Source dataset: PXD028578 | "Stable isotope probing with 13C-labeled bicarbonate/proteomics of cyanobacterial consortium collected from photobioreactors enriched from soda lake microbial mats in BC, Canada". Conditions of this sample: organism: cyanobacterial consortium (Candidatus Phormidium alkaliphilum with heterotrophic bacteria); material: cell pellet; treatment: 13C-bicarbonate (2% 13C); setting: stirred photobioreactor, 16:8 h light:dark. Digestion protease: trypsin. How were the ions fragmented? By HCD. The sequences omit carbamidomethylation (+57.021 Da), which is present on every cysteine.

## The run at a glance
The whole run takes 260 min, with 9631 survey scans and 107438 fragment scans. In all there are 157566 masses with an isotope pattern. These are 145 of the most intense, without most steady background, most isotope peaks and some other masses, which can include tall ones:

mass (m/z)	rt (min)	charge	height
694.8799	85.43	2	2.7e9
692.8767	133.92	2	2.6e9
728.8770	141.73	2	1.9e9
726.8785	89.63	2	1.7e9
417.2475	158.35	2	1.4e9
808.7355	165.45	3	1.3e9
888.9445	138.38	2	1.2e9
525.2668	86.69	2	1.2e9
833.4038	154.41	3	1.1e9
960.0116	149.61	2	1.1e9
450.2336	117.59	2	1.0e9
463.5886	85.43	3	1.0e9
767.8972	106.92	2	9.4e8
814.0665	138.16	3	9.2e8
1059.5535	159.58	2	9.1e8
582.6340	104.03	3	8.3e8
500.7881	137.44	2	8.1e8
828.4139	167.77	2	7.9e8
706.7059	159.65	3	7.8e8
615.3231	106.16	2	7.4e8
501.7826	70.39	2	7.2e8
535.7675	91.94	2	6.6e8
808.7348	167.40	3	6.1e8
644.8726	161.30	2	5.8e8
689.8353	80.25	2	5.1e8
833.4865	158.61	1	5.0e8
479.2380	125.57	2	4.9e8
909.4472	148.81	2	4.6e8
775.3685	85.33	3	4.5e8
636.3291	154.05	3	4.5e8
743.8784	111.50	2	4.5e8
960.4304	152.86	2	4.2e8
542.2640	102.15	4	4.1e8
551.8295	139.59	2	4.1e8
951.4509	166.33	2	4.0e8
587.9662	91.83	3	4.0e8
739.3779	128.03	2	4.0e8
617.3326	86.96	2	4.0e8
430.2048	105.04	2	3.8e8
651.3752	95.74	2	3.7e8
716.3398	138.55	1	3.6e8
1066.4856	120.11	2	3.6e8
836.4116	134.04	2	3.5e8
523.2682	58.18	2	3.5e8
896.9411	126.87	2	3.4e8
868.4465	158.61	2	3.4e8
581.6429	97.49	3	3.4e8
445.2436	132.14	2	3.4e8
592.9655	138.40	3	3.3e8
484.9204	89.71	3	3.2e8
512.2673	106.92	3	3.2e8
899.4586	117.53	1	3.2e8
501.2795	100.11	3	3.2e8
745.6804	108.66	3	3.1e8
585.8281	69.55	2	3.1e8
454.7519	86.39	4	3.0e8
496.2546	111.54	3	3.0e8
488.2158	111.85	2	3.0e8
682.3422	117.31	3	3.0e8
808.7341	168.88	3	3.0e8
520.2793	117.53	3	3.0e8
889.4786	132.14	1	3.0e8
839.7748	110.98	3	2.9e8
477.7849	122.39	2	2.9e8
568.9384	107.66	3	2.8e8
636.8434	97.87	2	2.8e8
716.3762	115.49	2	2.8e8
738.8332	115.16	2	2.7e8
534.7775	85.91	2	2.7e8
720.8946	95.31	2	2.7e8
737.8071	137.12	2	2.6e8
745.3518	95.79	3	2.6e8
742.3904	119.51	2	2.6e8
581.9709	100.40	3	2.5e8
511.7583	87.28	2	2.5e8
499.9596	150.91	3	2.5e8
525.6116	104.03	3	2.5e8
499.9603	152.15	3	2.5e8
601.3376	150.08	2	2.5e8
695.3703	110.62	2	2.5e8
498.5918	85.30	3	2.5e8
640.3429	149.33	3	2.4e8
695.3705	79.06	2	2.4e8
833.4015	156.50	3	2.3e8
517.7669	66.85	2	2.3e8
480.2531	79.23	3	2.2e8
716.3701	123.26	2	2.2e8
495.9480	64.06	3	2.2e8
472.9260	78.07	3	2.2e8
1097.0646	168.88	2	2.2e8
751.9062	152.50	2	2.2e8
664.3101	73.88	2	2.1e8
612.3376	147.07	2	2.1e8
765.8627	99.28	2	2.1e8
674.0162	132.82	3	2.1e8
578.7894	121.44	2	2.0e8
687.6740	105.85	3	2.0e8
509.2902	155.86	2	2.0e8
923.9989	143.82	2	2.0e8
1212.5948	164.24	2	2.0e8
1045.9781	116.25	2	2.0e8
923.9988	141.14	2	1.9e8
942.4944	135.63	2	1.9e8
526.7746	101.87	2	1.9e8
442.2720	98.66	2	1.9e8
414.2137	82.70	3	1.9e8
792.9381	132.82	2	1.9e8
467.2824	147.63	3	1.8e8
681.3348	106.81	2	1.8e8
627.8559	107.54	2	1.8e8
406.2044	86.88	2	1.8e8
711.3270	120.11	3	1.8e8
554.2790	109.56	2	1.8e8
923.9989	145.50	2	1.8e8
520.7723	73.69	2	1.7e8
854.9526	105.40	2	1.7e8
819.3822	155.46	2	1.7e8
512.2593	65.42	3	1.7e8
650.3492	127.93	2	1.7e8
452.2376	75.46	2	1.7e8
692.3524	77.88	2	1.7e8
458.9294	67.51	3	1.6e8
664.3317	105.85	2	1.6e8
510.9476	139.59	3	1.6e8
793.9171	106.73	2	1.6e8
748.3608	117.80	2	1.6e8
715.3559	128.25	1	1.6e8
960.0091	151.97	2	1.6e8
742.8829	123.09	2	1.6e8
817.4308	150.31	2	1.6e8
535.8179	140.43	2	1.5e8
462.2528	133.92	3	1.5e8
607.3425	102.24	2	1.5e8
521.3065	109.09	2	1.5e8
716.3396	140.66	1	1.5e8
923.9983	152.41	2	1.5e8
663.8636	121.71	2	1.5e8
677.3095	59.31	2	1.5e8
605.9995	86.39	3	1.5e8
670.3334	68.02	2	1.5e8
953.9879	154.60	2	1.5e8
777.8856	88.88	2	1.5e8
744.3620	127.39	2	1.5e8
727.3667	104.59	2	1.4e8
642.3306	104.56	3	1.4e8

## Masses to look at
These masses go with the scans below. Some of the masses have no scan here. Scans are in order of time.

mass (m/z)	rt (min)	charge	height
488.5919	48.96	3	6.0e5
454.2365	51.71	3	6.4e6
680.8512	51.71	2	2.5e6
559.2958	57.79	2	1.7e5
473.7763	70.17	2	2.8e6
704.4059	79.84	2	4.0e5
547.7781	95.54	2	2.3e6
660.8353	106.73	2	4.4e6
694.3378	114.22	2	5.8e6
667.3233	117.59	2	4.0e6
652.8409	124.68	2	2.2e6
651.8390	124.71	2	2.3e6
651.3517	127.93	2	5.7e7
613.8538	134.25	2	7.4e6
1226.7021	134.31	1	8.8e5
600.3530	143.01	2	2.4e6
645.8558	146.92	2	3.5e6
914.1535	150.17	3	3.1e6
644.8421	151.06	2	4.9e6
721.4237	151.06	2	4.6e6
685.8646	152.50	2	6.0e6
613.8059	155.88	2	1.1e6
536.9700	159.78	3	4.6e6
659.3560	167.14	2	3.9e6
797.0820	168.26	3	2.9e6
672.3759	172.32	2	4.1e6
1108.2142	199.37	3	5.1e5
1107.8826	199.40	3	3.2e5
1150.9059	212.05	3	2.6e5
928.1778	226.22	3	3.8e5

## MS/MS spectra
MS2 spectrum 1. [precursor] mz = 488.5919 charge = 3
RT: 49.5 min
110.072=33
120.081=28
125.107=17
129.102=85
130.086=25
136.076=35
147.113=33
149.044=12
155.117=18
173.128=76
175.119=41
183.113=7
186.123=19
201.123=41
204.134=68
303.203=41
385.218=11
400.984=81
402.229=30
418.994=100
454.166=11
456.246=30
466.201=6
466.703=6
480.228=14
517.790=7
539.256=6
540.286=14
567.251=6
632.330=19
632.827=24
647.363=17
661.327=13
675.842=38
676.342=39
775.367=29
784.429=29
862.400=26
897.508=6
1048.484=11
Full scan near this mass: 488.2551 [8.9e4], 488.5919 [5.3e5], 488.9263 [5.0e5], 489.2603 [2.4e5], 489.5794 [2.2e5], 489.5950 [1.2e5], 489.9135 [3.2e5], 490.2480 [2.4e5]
Fragment matches:
147.11  y1+ +K
204.13  y2+ +G
303.20  y3+ +V
784.43  y8+
897.51  y9+ +L
517.79  y10++ +H
632.33  y13++ +GGD
675.84  y14++ +S
201.12  b2+ +LS
567.25  b6+
129.10  y1-H2O+
130.09  y1-NH3+
186.12  y2-H2O+
183.11  b2-H2O+
173.13  a2+
539.26  a6+
110.07  immonium H
632.83  y13++ isotope
676.34  y14++ isotope
Rank 1: LSGGDHLHSGTVVGK (prob. 99%)

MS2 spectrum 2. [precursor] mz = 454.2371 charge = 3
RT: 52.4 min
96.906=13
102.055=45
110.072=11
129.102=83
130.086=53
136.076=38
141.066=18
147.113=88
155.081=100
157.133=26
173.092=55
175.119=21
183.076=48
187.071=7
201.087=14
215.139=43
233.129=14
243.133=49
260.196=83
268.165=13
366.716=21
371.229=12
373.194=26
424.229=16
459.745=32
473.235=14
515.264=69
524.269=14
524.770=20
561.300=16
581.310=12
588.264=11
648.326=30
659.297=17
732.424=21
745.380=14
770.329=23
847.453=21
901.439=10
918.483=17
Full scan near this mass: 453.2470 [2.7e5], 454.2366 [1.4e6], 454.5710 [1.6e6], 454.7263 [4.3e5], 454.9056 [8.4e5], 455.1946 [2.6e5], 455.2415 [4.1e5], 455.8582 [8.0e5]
Fragment matches:
147.11  y1+ +K
260.20  y2+ +I
732.42  y6+
366.72  y6++
847.45  y7+ +D
424.23  y7++
918.48  y8+ +A
459.75  y8++
524.27  y9++ +E
201.09  b2+ +EA
129.10  y1-H2O+
130.09  y1-NH3+
371.23  y3-H2O+
515.26  y9-H2O++
183.08  b2-H2O+
102.06  a1+
173.09  a2+
187.07  int. AD
215.14  int. LE-CO
243.13  int. LE
473.24  int. TNKE
Rank 1: EALEADTNKEIK (prob. 99%)

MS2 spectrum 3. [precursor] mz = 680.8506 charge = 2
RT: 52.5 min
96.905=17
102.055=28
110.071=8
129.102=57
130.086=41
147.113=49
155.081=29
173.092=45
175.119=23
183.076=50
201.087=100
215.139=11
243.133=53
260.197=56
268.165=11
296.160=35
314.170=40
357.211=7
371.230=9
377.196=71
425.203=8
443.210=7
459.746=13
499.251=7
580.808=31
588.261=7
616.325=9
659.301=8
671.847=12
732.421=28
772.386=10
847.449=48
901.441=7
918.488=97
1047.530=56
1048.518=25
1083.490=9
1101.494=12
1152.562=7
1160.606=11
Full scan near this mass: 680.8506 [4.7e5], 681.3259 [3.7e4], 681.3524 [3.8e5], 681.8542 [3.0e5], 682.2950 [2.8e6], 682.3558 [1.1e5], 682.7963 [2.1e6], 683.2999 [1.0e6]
The same neutral mass as scan 2, in a different charge state and at about the same time. Recurring here: scan 2's b2+, y1+, y2+, y6+, y7+, y8+ and y8++.
Fragment matches:
147.11  y1+ +K
260.20  y2+ +I
732.42  y6+
847.45  y7+ +D
918.49  y8+ +A
459.75  y8++
1047.53  y9+ +E
1160.61  y10+ +L
580.81  y10++
616.33  y11++ +A
201.09  b2+ +EA
314.17  b3+ +L
443.21  b4+ +E
1101.49  b10+
129.10  y1-H2O+
130.09  y1-NH3+
371.23  y3-H2O+
183.08  b2-H2O+
296.16  b3-H2O+
425.20  b4-H2O+
1083.49  b10-H2O+
102.06  a1+
173.09  a2+
671.85  precursor-H2O++
215.14  int. LE-CO
243.13  int. LE
Rank 1: EALEADTNKEIK (prob. 99%)

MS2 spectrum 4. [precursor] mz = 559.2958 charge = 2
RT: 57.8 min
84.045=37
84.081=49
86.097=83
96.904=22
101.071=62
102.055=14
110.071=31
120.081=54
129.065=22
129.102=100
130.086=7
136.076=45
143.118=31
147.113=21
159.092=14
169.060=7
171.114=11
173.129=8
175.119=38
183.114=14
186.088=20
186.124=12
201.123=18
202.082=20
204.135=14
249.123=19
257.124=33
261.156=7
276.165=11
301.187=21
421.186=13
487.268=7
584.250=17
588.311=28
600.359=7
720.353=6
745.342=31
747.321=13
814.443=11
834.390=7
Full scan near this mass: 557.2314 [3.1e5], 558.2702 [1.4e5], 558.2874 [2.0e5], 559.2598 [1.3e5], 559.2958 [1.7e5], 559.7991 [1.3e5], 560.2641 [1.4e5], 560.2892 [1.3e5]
Fragment matches: nothing assigned
Rank 1: no confident match

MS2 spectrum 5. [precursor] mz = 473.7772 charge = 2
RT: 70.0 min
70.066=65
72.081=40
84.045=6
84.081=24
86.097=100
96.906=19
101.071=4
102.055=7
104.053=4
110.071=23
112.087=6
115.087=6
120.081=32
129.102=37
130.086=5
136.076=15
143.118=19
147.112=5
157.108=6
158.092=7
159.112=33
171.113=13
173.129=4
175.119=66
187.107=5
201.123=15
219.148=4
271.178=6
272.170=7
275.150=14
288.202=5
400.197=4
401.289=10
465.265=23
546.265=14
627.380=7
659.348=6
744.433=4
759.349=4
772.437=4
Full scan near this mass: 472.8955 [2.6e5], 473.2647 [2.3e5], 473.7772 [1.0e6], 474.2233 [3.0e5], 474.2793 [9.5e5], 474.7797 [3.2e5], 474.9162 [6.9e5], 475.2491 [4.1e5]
Fragment matches:
175.12  y1+ +R
288.20  y2+ +L
401.29  y3+ +L
627.38  y5+ +PE
546.27  b4+
659.35  b5+ +L
772.44  b6+ +L
157.11  y1-H2O+
158.09  y1-NH3+
271.18  y2-NH3+
400.20  b3-NH3+
744.43  a6+
465.27  precursor-NH3++
70.07  immonium P
84.05  immonium E-H2O
86.10  immonium L/I
102.06  immonium E
112.09  immonium R-NH3
136.08  immonium Y
Rank 1: RYPELLR (prob. 99%)

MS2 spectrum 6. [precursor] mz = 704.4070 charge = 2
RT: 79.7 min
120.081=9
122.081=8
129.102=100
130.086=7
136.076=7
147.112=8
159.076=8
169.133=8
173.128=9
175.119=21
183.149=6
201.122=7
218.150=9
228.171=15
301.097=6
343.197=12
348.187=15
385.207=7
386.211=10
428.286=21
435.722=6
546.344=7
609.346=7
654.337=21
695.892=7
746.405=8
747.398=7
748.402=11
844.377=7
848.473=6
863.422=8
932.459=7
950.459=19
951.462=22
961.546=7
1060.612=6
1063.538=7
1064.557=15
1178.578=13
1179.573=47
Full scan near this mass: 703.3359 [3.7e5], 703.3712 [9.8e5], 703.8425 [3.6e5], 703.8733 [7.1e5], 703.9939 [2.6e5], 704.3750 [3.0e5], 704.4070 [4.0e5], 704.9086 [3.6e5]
Fragment matches:
147.11  y1+ +K
348.19  y4+ +GGS
848.47  b8+
961.55  b9+ +I
1060.61  b10+ +V
129.10  y1-H2O+
130.09  y1-NH3+
343.20  y8-NH3++
695.89  precursor-NH3++
Rank 1: NPQRPLAAIVGGSK (prob. 85%) / other (prob. 15%)

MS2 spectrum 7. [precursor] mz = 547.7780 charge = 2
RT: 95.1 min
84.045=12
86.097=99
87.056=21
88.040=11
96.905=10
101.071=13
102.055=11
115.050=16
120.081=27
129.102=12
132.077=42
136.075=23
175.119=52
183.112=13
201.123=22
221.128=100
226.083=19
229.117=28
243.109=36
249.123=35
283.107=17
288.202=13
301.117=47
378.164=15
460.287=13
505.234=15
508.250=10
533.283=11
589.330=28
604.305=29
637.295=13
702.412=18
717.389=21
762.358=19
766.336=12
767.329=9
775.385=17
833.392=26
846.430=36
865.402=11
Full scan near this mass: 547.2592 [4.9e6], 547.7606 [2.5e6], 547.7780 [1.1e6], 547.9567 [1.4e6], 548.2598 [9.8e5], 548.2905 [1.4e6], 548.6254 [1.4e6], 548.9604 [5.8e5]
Fragment matches:
175.12  y1+ +R
505.23  y4+ +NTD
604.31  y5+ +V
717.39  y6+ +I
846.43  y7+ +E
249.12  b2+ +TF
378.16  b3+ +E
221.13  a2+
84.05  immonium E-H2O
86.10  immonium L/I
87.06  immonium N
88.04  immonium D
102.06  immonium E
120.08  immonium F
Rank 1: TFEIVNTDR (prob. 99%)

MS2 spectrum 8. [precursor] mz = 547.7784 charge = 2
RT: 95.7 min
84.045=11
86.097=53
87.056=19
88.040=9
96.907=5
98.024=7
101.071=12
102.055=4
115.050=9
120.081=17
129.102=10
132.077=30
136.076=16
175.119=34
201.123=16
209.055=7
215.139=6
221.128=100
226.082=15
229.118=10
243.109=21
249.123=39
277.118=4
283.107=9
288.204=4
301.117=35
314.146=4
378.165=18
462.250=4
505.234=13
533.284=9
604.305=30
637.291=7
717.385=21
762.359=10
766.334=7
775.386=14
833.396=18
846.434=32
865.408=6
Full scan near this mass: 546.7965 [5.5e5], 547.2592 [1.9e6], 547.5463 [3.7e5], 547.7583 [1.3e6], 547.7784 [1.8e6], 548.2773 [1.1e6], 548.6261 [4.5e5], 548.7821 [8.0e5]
The same precursor as scan 7. The peaks in common include scan 7's b2+, b3+, y1+, y4+, y5+, y6+ and y7+.
Fragment matches:
175.12  y1+ +R
505.23  y4+ +NTD
604.31  y5+ +V
717.39  y6+ +I
846.43  y7+ +E
249.12  b2+ +TF
378.17  b3+ +E
221.13  a2+
277.12  int. FE
84.05  immonium E-H2O
86.10  immonium L/I
87.06  immonium N
88.04  immonium D
102.06  immonium E
120.08  immonium F
Rank 1: TFEIVNTDR (prob. 99%)

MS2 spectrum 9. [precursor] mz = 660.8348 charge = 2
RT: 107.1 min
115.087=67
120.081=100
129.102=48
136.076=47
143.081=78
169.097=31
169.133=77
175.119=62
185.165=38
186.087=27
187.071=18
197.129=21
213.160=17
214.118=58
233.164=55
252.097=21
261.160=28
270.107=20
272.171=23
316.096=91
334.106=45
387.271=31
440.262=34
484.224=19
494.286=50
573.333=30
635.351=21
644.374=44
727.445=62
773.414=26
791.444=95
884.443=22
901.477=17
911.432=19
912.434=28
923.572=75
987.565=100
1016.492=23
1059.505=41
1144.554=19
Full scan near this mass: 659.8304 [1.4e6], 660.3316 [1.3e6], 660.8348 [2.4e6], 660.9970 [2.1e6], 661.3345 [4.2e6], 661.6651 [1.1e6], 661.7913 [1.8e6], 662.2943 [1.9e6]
Fragment matches:
175.12  y1+ +R
635.35  y5+
791.44  y7+ +GV
987.57  y9+ +PV
494.29  y9++
187.07  b2+ +EG
334.11  b3+ +M(+15.99)
727.45  y7-CH4SO+
923.57  y9-CH4SO+
270.11  b3-CH4SO+
316.10  b3-H2O+
Rank 1: EGM(+15.99)PVGVM(+15.99)VTLR (prob. 90%)
Probably mixed in: AAAANYFKQDQEAADLVR/3 at m/z 661.00, with b2+ 143.08, b3+ 214.12, y3+ 387.27, y5+ 573.33, y6+ 644.37, y7+ 773.41, y8+ 901.48, y10+ 1144.55

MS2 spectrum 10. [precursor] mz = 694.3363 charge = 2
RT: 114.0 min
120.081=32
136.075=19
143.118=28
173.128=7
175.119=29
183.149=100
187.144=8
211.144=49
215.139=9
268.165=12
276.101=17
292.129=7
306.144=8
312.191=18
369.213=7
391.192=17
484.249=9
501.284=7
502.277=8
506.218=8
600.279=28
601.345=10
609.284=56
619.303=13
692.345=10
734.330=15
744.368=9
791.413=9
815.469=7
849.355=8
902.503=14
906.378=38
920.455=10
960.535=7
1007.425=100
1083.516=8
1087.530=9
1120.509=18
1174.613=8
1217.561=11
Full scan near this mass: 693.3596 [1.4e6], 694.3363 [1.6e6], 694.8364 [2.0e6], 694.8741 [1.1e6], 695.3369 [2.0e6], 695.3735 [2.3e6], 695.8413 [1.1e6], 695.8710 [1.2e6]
Fragment matches:
175.12  y1+ +R
391.19  y3+ +TD
506.22  y4+ +D
619.30  y5+ +I
734.33  y6+ +D
849.36  y7+ +D
906.38  y8+ +G
1007.43  y9+ +T
1120.51  y10+ +L
1217.56  y11+ +P
609.28  y11++
268.17  b3+ +GIP
600.28  y11-H2O++
143.12  a2+
183.15  int. IP-CO
187.14  int. LT-CO
211.14  int. IP
215.14  int. LT
312.19  int. PLT
369.21  int. PLTG
Rank 1: GIPLTGDDIDTDR (prob. 99%)

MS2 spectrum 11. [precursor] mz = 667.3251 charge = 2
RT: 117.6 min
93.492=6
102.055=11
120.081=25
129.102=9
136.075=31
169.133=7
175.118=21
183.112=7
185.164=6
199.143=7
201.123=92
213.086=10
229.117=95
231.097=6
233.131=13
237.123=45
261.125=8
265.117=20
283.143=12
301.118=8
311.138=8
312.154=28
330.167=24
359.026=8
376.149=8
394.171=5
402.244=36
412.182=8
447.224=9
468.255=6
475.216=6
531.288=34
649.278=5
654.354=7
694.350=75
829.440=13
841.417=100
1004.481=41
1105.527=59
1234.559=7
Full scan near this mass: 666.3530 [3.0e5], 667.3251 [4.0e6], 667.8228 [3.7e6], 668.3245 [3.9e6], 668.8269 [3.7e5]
Fragment matches:
175.12  y1+ +R
402.24  y4+ +GGI
531.29  y5+ +E
694.35  y6+ +Y
841.42  y7+ +F
1004.48  y8+ +Y
1105.53  y9+ +T
1234.56  y10+ +E
229.12  b2+ +VE
330.17  b3+ +T
312.15  b3-H2O+
475.22  b4-H2O+
201.12  a2+
213.09  int. ET-H2O
231.10  int. ET
237.12  int. TY-CO
265.12  int. TY
283.14  int. YF-CO
311.14  int. YF
412.18  int. TYF
102.06  immonium E
120.08  immonium F
136.08  immonium Y
Rank 1: VETYFYEGGIR (prob. 99%)

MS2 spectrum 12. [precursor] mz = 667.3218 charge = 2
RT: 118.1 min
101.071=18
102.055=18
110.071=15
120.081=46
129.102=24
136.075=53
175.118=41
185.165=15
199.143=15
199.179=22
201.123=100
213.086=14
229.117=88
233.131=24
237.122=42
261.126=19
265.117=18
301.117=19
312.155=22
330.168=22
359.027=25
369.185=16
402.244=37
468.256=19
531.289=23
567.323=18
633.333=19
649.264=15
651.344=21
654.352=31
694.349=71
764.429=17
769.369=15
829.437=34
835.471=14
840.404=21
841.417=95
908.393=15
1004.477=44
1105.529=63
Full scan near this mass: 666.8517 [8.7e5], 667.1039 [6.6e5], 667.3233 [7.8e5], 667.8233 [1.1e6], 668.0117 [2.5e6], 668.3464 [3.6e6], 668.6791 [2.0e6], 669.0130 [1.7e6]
Same precursor as scan 11. The peaks in common include that scan's b3+, y1+, y4+, y5+, y6+, y7+, y8+ and y9+.
Fragment matches:
175.12  y1+ +R
402.24  y4+ +GGI
531.29  y5+ +E
694.35  y6+ +Y
841.42  y7+ +F
1004.48  y8+ +Y
1105.53  y9+ +T
229.12  b2+ +VE
330.17  b3+ +T
312.16  b3-H2O+
201.12  a2+
237.12  int. TY-CO
265.12  int. TY
102.06  immonium E
120.08  immonium F
136.08  immonium Y
Rank 1: VETYFYEGGIR (prob. 99%)

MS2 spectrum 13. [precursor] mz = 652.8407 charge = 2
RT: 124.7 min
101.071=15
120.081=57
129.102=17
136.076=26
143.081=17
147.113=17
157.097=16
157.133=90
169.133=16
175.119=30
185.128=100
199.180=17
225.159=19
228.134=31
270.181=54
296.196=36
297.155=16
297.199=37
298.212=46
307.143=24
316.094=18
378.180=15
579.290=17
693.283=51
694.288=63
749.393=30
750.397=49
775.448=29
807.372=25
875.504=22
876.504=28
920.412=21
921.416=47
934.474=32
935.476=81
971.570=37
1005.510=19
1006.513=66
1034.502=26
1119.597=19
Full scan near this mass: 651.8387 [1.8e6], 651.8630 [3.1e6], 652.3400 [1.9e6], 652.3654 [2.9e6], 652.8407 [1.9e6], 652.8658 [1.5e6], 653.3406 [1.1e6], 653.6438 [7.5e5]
Relative to scan 9, this peptide measures about 15.99 Da lighter. Recurring here: scan 9's y1+. Moved by the same mass: that scan's y7+ to 775.45, y9+ to 971.57.
Fragment matches:
175.12  y1+ +R
775.45  y7+
971.57  y9+ +PV
316.09  b3-H2O+
Rank 1: EGM(+15.99)PVGVMVTLR (prob. 90%)
Probably mixed in: VGLLNIGEEACK/2 at m/z 651.84, with y1+ 147.11, b2+ 157.10, b3+ 270.18, y2+ 307.14, y3+ 378.18, y6+ 693.28, y8+ 920.41

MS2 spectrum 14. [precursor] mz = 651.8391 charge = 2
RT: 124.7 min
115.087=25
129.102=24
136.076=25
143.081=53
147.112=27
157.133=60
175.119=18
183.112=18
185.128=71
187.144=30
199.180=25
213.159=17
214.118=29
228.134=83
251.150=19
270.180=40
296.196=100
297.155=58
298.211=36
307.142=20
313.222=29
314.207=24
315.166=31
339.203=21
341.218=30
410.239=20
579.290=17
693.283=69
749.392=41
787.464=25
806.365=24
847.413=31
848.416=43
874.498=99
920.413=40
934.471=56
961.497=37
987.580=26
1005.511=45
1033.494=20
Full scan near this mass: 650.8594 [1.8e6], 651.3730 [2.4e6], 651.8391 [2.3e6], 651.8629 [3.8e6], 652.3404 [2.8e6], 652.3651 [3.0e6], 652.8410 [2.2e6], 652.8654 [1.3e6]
Fragment matches:
147.11  y1+ +K
307.14  y2+ +C
693.28  y6+
806.37  y7+ +I
920.41  y8+ +N
1033.49  y9+ +L
270.18  b3+ +VGL
129.10  a2+
Rank 1: VGLLNIGEEACK (prob. 99%)
Probably mixed in: AAATISANAATIVK/2 at m/z 651.37, with b2+ 143.08, b3+ 214.12, b4+ 315.17, y8+ 787.46, y9+ 874.50, y10+ 987.58

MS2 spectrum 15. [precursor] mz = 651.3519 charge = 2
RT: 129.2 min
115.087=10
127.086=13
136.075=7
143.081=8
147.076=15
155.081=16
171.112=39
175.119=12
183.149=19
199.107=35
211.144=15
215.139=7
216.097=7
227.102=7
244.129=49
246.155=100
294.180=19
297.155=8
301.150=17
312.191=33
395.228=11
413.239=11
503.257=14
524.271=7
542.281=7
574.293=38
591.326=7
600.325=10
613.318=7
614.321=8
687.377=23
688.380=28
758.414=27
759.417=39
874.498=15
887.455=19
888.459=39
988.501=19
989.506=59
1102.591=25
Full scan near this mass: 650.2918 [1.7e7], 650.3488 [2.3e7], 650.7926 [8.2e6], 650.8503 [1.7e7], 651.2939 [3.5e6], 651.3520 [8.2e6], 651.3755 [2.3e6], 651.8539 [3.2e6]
Fragment matches: nothing assigned
Rank 1: no confident match

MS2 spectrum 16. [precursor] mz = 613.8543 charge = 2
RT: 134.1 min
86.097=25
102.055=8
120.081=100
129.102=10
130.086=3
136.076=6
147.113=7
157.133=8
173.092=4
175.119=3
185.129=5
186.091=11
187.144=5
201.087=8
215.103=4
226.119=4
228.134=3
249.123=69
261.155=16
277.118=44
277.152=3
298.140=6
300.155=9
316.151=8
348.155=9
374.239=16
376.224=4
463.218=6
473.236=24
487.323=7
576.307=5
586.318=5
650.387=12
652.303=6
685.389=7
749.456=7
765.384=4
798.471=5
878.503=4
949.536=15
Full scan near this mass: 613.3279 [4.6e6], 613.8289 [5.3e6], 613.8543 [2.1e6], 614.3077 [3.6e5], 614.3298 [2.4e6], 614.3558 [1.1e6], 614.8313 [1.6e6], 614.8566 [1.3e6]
Fragment matches:
147.11  y1+ +K
473.24  y4+ +PND
586.32  y5+ +I
685.39  y6+ +V
798.47  y7+ +I
215.10  b2+ +VD
316.15  b3+ +T
129.10  y1-H2O+
130.09  y1-NH3+
298.14  b3-H2O+
86.10  immonium L/I
Rank 1: VDTLIVIPNDK (prob. 98%)
Probably mixed in: FEAEVYILNK/2 at m/z 613.33, with y2+ 261.16, b2+ 277.12, b3+ 348.16, y3+ 374.24, y4+ 487.32, y5+ 650.39, y6+ 749.46, y7+ 878.50, y8+ 949.54

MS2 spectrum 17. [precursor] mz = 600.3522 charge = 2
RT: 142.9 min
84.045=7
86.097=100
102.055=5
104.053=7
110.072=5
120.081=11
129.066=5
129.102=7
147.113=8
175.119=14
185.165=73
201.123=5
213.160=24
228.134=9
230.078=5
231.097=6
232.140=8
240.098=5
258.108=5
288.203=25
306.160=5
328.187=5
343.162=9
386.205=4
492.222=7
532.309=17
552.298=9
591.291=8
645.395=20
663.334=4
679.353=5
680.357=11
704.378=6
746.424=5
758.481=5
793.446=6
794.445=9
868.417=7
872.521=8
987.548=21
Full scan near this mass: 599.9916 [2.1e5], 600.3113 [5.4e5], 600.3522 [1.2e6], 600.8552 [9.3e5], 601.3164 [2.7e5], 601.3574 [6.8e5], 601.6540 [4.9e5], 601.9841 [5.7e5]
Fragment matches:
147.11  y1+ +K
532.31  y5+
645.40  y6+ +L
758.48  y7+ +L
872.52  y8+ +N
987.55  y9+ +D
213.16  b2+ +VL
328.19  b3+ +D
129.10  y1-H2O+
185.17  a2+
201.12  int. LS
228.13  int. NL
230.08  int. DN
343.16  int. LDN
386.21  int. LSNA
86.10  immonium L/I
Rank 1: VLDNLLSNAIK (prob. 99%)

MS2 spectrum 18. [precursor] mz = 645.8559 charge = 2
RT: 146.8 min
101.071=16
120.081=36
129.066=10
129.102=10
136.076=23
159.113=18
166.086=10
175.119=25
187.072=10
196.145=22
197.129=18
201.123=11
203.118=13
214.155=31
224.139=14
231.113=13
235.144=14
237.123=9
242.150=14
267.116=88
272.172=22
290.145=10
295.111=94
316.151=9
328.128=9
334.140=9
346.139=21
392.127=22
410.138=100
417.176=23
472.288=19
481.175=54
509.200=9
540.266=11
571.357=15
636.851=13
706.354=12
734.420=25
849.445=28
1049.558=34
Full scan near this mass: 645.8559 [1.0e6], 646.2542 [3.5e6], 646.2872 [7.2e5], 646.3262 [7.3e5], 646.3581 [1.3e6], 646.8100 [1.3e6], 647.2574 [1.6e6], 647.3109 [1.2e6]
Fragment matches:
175.12  y1+ +R
272.17  y2+ +P
472.29  y4+ +SI
571.36  y5+ +V
734.42  y6+ +Y
849.45  y7+ +D
1049.56  y9+ +SL
242.15  b2+ +QL
224.14  b2-H2O+
540.27  b5-NH3+
101.07  a1+
214.16  a2+
636.85  precursor-H2O++
316.15  int. SLD
136.08  immonium Y
Rank 1: QLSLDYVSIPR (prob. 99%)

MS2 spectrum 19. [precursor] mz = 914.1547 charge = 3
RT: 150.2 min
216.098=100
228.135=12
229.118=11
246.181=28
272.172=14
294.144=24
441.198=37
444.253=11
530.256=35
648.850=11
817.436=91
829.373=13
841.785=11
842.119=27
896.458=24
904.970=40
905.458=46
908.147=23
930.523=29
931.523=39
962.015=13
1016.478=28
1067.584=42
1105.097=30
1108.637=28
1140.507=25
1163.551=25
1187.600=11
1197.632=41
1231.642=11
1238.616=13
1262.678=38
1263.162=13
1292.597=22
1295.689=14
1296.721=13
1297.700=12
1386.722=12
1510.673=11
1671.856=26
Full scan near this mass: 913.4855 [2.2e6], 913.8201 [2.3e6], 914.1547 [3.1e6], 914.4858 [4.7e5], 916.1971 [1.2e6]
Fragment matches:
246.18  y2+ +VK
817.44  y8+
930.52  y9+ +L
1067.58  y10+ +H
1295.69  y12+ +VE
216.10  b2+ +SQ
530.26  b5+ +TNV
931.52  y9+ isotope
Rank 1: SQTNVSEKVQEIVVEHLGVEASQVK picked at isotope +3 (prob. 80%) / SQTNVSEKVQ(+0.98)EIVVEHLGVEASQVK picked at isotope +2 (prob. 5%)
Either deamidation, or the instrument picked a heavier isotope.

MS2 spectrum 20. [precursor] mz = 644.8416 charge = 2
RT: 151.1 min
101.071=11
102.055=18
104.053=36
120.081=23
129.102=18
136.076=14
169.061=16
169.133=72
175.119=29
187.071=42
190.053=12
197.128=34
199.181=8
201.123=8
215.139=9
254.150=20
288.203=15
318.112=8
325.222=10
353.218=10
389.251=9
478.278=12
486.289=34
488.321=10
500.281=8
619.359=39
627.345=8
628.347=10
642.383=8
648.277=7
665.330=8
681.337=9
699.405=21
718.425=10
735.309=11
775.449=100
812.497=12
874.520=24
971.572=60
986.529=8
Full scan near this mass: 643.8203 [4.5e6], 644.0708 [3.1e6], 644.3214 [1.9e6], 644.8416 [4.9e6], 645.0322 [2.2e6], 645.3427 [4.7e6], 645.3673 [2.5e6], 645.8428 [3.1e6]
Against scan 13, the neutral mass is about 16.00 Da lighter. The peaks in common include scan 13's y1+, y7+ and y9+.
Fragment matches:
175.12  y1+ +R
288.20  y2+ +L
389.25  y3+ +T
488.32  y4+ +V
619.36  y5+ +M
718.43  y6+ +V
775.45  y7+ +G
874.52  y8+ +V
971.57  y9+ +P
486.29  y9++
187.07  b2+ +EG
318.11  b3+ +M
169.06  b2-H2O+
102.06  a1+
169.13  int. PV-CO
197.13  int. PV
201.12  int. VT
215.14  int. TL
254.15  int. PVG
353.22  int. PVGV
104.05  immonium M
Rank 1: EGMPVGVMVTLR (prob. 99%)

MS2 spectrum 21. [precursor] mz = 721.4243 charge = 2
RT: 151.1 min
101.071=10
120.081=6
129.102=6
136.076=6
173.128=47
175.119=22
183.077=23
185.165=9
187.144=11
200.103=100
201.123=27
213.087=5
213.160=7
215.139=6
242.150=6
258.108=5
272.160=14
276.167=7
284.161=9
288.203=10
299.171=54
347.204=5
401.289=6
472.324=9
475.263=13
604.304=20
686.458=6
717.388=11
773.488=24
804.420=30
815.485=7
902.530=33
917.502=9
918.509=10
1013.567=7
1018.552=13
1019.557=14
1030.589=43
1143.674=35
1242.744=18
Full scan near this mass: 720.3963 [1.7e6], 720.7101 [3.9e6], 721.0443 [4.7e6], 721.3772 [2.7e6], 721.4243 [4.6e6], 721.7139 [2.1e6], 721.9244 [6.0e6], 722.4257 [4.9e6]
Fragment matches:
175.12  y1+ +R
288.20  y2+ +L
401.29  y3+ +L
472.32  y4+ +A
686.46  y6+ +TL
773.49  y7+ +S
902.53  y8+ +E
1030.59  y9+ +Q
1143.67  y10+ +L
1242.74  y11+ +V
200.10  b2+ +AQ
299.17  b3+ +V
1013.57  y9-NH3+
183.08  b2-NH3+
185.17  int. VL-CO
187.14  int. TL-CO
213.16  int. VL
215.14  int. TL
242.15  int. LQ
258.11  int. QE
101.07  immonium Q
Rank 1: AQVLQESTLALLR (prob. 99%)

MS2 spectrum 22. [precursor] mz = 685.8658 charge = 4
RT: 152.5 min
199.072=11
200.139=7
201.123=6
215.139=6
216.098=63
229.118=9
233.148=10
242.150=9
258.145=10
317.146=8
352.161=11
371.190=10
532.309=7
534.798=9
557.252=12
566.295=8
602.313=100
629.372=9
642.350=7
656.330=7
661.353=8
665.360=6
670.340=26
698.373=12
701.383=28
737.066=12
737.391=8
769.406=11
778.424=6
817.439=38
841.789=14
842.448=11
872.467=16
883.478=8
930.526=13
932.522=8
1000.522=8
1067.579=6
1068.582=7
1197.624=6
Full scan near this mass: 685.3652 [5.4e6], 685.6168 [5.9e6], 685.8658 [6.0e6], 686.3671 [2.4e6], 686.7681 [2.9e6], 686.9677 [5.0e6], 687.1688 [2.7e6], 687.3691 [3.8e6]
Fragment matches:
532.31  y5+
661.35  y6+ +E
817.44  y8+ +GV
930.53  y9+ +L
1067.58  y10+ +H
932.52  y17++
216.10  b2+ +SQ
317.15  b3+ +T
258.15  y5-NH3++
199.07  b2-NH3+
371.19  int. QEI
1068.58  y10+ isotope
Rank 1: SQTNVSEKVQEIVVEHLGVEASQVK picked at isotope +3 (prob. 80%) / SQTN(+0.98)VSEKVQEIVVEHLGVEASQVK picked at isotope +2 (prob. 10%) / other (prob. 10%)
Either deamidation, or the instrument picked a heavier isotope.

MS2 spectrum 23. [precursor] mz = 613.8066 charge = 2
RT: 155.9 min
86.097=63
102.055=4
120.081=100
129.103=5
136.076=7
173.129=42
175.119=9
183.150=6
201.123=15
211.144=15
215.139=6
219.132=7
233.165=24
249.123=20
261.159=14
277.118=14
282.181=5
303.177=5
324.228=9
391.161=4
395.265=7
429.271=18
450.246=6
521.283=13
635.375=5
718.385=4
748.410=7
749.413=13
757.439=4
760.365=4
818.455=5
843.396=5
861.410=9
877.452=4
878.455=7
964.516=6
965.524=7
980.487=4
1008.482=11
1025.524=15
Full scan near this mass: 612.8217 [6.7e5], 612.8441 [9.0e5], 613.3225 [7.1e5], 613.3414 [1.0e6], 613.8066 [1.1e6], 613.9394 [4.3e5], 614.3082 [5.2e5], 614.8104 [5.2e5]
Fragment matches:
219.13  y2+ +LS
760.37  b6+
861.41  b7+ +T
1008.48  b8+ +F
201.12  y2-H2O+
843.40  b7-H2O+
980.49  a8+
233.17  int. FL-CO
249.12  int. TF
261.16  int. FL
86.10  immonium L/I
120.08  immonium F
136.08  immonium Y
Rank 1: RPDYLDTFLS (prob. 45%) / other (prob. 55%)

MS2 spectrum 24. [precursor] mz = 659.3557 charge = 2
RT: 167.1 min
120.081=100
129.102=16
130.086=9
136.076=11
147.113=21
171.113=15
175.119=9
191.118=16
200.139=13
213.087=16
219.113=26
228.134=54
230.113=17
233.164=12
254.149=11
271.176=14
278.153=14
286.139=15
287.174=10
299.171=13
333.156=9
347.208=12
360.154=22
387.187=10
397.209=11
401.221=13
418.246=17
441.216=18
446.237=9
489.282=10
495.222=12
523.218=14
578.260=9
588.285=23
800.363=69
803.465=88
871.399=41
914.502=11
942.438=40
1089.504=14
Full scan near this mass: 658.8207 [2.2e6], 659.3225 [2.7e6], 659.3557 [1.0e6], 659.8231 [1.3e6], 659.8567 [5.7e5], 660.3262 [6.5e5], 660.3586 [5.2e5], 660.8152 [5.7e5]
Fragment matches:
147.11  y1+ +K
803.47  y7+
171.11  b2+ +LG
286.14  b3+ +D
387.19  b4+ +T
129.10  y1-H2O+
130.09  y1-NH3+
914.50  y8-NH3+
397.21  int. PLAD
120.08  immonium F
Rank 1: LGDTQPLADLFK (prob. 90%)
Probably mixed in: GGLFAAPDFYMK/2 at m/z 658.82, with b3+ 228.13, y2+ 278.15, y3+ 441.22, b5+ 446.24, y4+ 588.29, y6+ 800.36, y7+ 871.40, y8+ 942.44, y9+ 1089.50

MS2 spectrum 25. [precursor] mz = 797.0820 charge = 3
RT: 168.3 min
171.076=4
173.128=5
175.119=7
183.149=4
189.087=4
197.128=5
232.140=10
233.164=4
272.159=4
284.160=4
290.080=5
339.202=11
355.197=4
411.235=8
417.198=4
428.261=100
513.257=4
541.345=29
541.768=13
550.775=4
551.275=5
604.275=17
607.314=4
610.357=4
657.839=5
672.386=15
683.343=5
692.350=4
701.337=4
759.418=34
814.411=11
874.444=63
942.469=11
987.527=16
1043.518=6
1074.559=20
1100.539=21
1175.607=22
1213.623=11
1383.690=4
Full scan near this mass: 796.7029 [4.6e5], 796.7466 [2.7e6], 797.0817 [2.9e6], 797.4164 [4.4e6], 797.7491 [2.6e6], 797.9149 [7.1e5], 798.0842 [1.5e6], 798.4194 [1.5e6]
Fragment matches: nothing assigned
Rank 1: not identified

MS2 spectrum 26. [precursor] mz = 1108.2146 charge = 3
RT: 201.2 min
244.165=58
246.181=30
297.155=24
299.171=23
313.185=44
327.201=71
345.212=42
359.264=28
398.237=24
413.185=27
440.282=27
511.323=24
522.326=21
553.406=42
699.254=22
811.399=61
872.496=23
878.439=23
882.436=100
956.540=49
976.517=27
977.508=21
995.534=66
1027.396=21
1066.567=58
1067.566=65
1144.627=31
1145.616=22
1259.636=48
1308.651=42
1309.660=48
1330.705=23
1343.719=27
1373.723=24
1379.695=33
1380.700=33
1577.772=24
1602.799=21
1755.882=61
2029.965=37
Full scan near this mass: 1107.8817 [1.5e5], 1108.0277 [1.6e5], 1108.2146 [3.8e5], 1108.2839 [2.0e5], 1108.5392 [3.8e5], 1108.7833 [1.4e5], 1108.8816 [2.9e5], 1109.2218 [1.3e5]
Fragment matches:
246.18  y2+ +VK
359.26  y3+ +L
522.33  y4+ +Y
811.40  y6+ +CE
882.44  y7+ +A
1308.65  y11+
1379.70  y12+ +A
327.20  b3+ +LVN
440.28  b4+ +L
511.32  b5+ +A
976.52  b10+
1330.71  b14+
977.51  y8-H2O+
299.17  int. NLA
313.19  int. QAL
398.24  int. VNLA
1309.66  y11+ isotope
1380.70  y12+ isotope
Rank 1: LVNLAAAEGHPSAVMDMSFANQALACEYLVK picked at isotope +2 (prob. 90%)

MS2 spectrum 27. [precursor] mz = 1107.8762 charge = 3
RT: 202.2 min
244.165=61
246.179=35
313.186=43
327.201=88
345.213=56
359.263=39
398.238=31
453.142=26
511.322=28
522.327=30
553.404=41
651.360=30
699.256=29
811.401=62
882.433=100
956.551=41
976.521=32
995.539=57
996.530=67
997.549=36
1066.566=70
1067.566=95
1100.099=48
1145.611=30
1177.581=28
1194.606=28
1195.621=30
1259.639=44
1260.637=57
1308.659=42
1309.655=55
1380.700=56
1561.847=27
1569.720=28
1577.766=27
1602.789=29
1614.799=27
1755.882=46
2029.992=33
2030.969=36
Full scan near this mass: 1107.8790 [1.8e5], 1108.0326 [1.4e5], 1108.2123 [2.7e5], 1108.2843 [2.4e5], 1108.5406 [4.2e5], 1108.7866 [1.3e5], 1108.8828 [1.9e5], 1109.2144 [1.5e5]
Fragment matches:
246.18  y2+ +VK
359.26  y3+ +L
522.33  y4+ +Y
651.36  y5+ +E
811.40  y6+ +C
882.43  y7+ +A
1066.57  y9+ +AL
1194.61  y10+ +Q
1308.66  y11+ +N
327.20  b3+ +LVN
511.32  b5+ +LA
976.52  b10+
1177.58  y10-NH3+
313.19  int. QAL
398.24  int. VNLA
453.14  int. CEY
1067.57  y9+ isotope
1309.66  y11+ isotope
Rank 1: LVNLAAAEGHPSAVMDMSFANQALACEYLVK picked at isotope +1 (prob. 65%) / LVNLAAAEGHPSAVMDMSFAN(+0.98)QALACEYLVK (prob. 20%)
Either deamidation, or the instrument picked a heavier isotope.

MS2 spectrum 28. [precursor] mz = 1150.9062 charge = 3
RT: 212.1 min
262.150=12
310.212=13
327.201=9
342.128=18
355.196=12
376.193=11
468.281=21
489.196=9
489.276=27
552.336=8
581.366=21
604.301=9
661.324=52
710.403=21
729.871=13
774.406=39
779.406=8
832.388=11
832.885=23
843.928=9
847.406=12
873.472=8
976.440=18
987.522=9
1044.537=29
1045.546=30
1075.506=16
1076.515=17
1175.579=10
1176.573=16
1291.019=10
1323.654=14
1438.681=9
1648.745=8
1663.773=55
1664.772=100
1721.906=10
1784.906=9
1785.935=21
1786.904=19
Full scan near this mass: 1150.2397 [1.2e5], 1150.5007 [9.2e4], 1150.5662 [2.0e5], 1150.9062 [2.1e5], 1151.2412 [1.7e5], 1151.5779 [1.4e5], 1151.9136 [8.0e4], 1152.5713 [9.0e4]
Fragment matches: nothing assigned
Rank 1: unassigned

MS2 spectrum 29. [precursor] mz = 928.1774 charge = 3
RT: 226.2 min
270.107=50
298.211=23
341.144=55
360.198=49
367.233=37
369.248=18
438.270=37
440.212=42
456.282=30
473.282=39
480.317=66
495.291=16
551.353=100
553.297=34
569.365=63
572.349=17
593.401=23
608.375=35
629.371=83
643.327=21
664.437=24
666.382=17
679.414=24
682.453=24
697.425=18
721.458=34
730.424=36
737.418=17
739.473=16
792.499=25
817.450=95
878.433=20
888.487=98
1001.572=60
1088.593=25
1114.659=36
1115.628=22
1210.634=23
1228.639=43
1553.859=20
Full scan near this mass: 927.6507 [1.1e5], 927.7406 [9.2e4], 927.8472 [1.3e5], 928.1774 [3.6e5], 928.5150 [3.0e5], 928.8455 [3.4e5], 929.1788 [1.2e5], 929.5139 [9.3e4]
Fragment matches:
360.20  y3+ +GQR
473.28  y4+ +I
572.35  y5+ +V
629.37  y6+ +G
730.42  y7+ +T
817.45  y8+ +S
888.49  y9+ +A
1001.57  y10+ +L
1114.66  y11+ +L
1553.86  y16+
643.33  b6+
1228.64  b12+
270.11  b3-H2O+
1210.63  b12-H2O+
298.21  int. LLA
341.14  int. PGDA
440.21  int. PGDAV
553.30  int. PGDAVL
Rank 1: ESAQ(+0.98)LLSQSLGIPGDAVLLASTGVIGQR picked at isotope +1 (prob. 75%) / ESAQLLSQSLGIPGDAVLLASTGVIGQR picked at isotope +2 (prob. 5%) / other (prob. 20%)
Either deamidation, or the instrument picked a heavier isotope.

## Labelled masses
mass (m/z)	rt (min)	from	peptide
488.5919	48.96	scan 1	LSGGDHLHSGTVVGK
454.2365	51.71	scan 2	EALEADTNKEIK
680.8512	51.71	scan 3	EALEADTNKEIK
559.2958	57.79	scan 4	unknown
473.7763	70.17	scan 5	RYPELLR
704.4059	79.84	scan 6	NPQRPLAAIVGGSK
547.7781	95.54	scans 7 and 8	TFEIVNTDR
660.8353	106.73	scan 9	EGM(+15.99)PVGVM(+15.99)VTLR
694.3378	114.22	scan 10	GIPLTGDDIDTDR
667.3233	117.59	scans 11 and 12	VETYFYEGGIR
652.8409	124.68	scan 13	EGM(+15.99)PVGVMVTLR
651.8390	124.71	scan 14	VGLLNIGEEACK
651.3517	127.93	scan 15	unknown
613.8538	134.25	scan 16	VDTLIVIPNDK
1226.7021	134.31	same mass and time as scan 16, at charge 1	VDTLIVIPNDK
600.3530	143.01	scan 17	VLDNLLSNAIK
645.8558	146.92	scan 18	QLSLDYVSIPR
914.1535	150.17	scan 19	SQTNVSEKVQEIVVEHLGVEASQVK picked at isotope +3 (uncertain)
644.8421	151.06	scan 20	EGMPVGVMVTLR
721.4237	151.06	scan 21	AQVLQESTLALLR
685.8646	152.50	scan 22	SQTNVSEKVQEIVVEHLGVEASQVK picked at isotope +3 (uncertain)
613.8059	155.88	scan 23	RPDYLDTFLS (only a guess)
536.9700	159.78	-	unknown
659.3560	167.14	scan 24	LGDTQPLADLFK
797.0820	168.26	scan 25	unknown
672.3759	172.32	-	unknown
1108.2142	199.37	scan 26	LVNLAAAEGHPSAVMDMSFANQALACEYLVK picked at isotope +2
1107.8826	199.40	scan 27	LVNLAAAEGHPSAVMDMSFANQALACEYLVK picked at isotope +1 (uncertain)
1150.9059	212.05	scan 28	unknown
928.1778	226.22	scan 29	ESAQ(+0.98)LLSQSLGIPGDAVLLASTGVIGQR picked at isotope +1 (uncertain)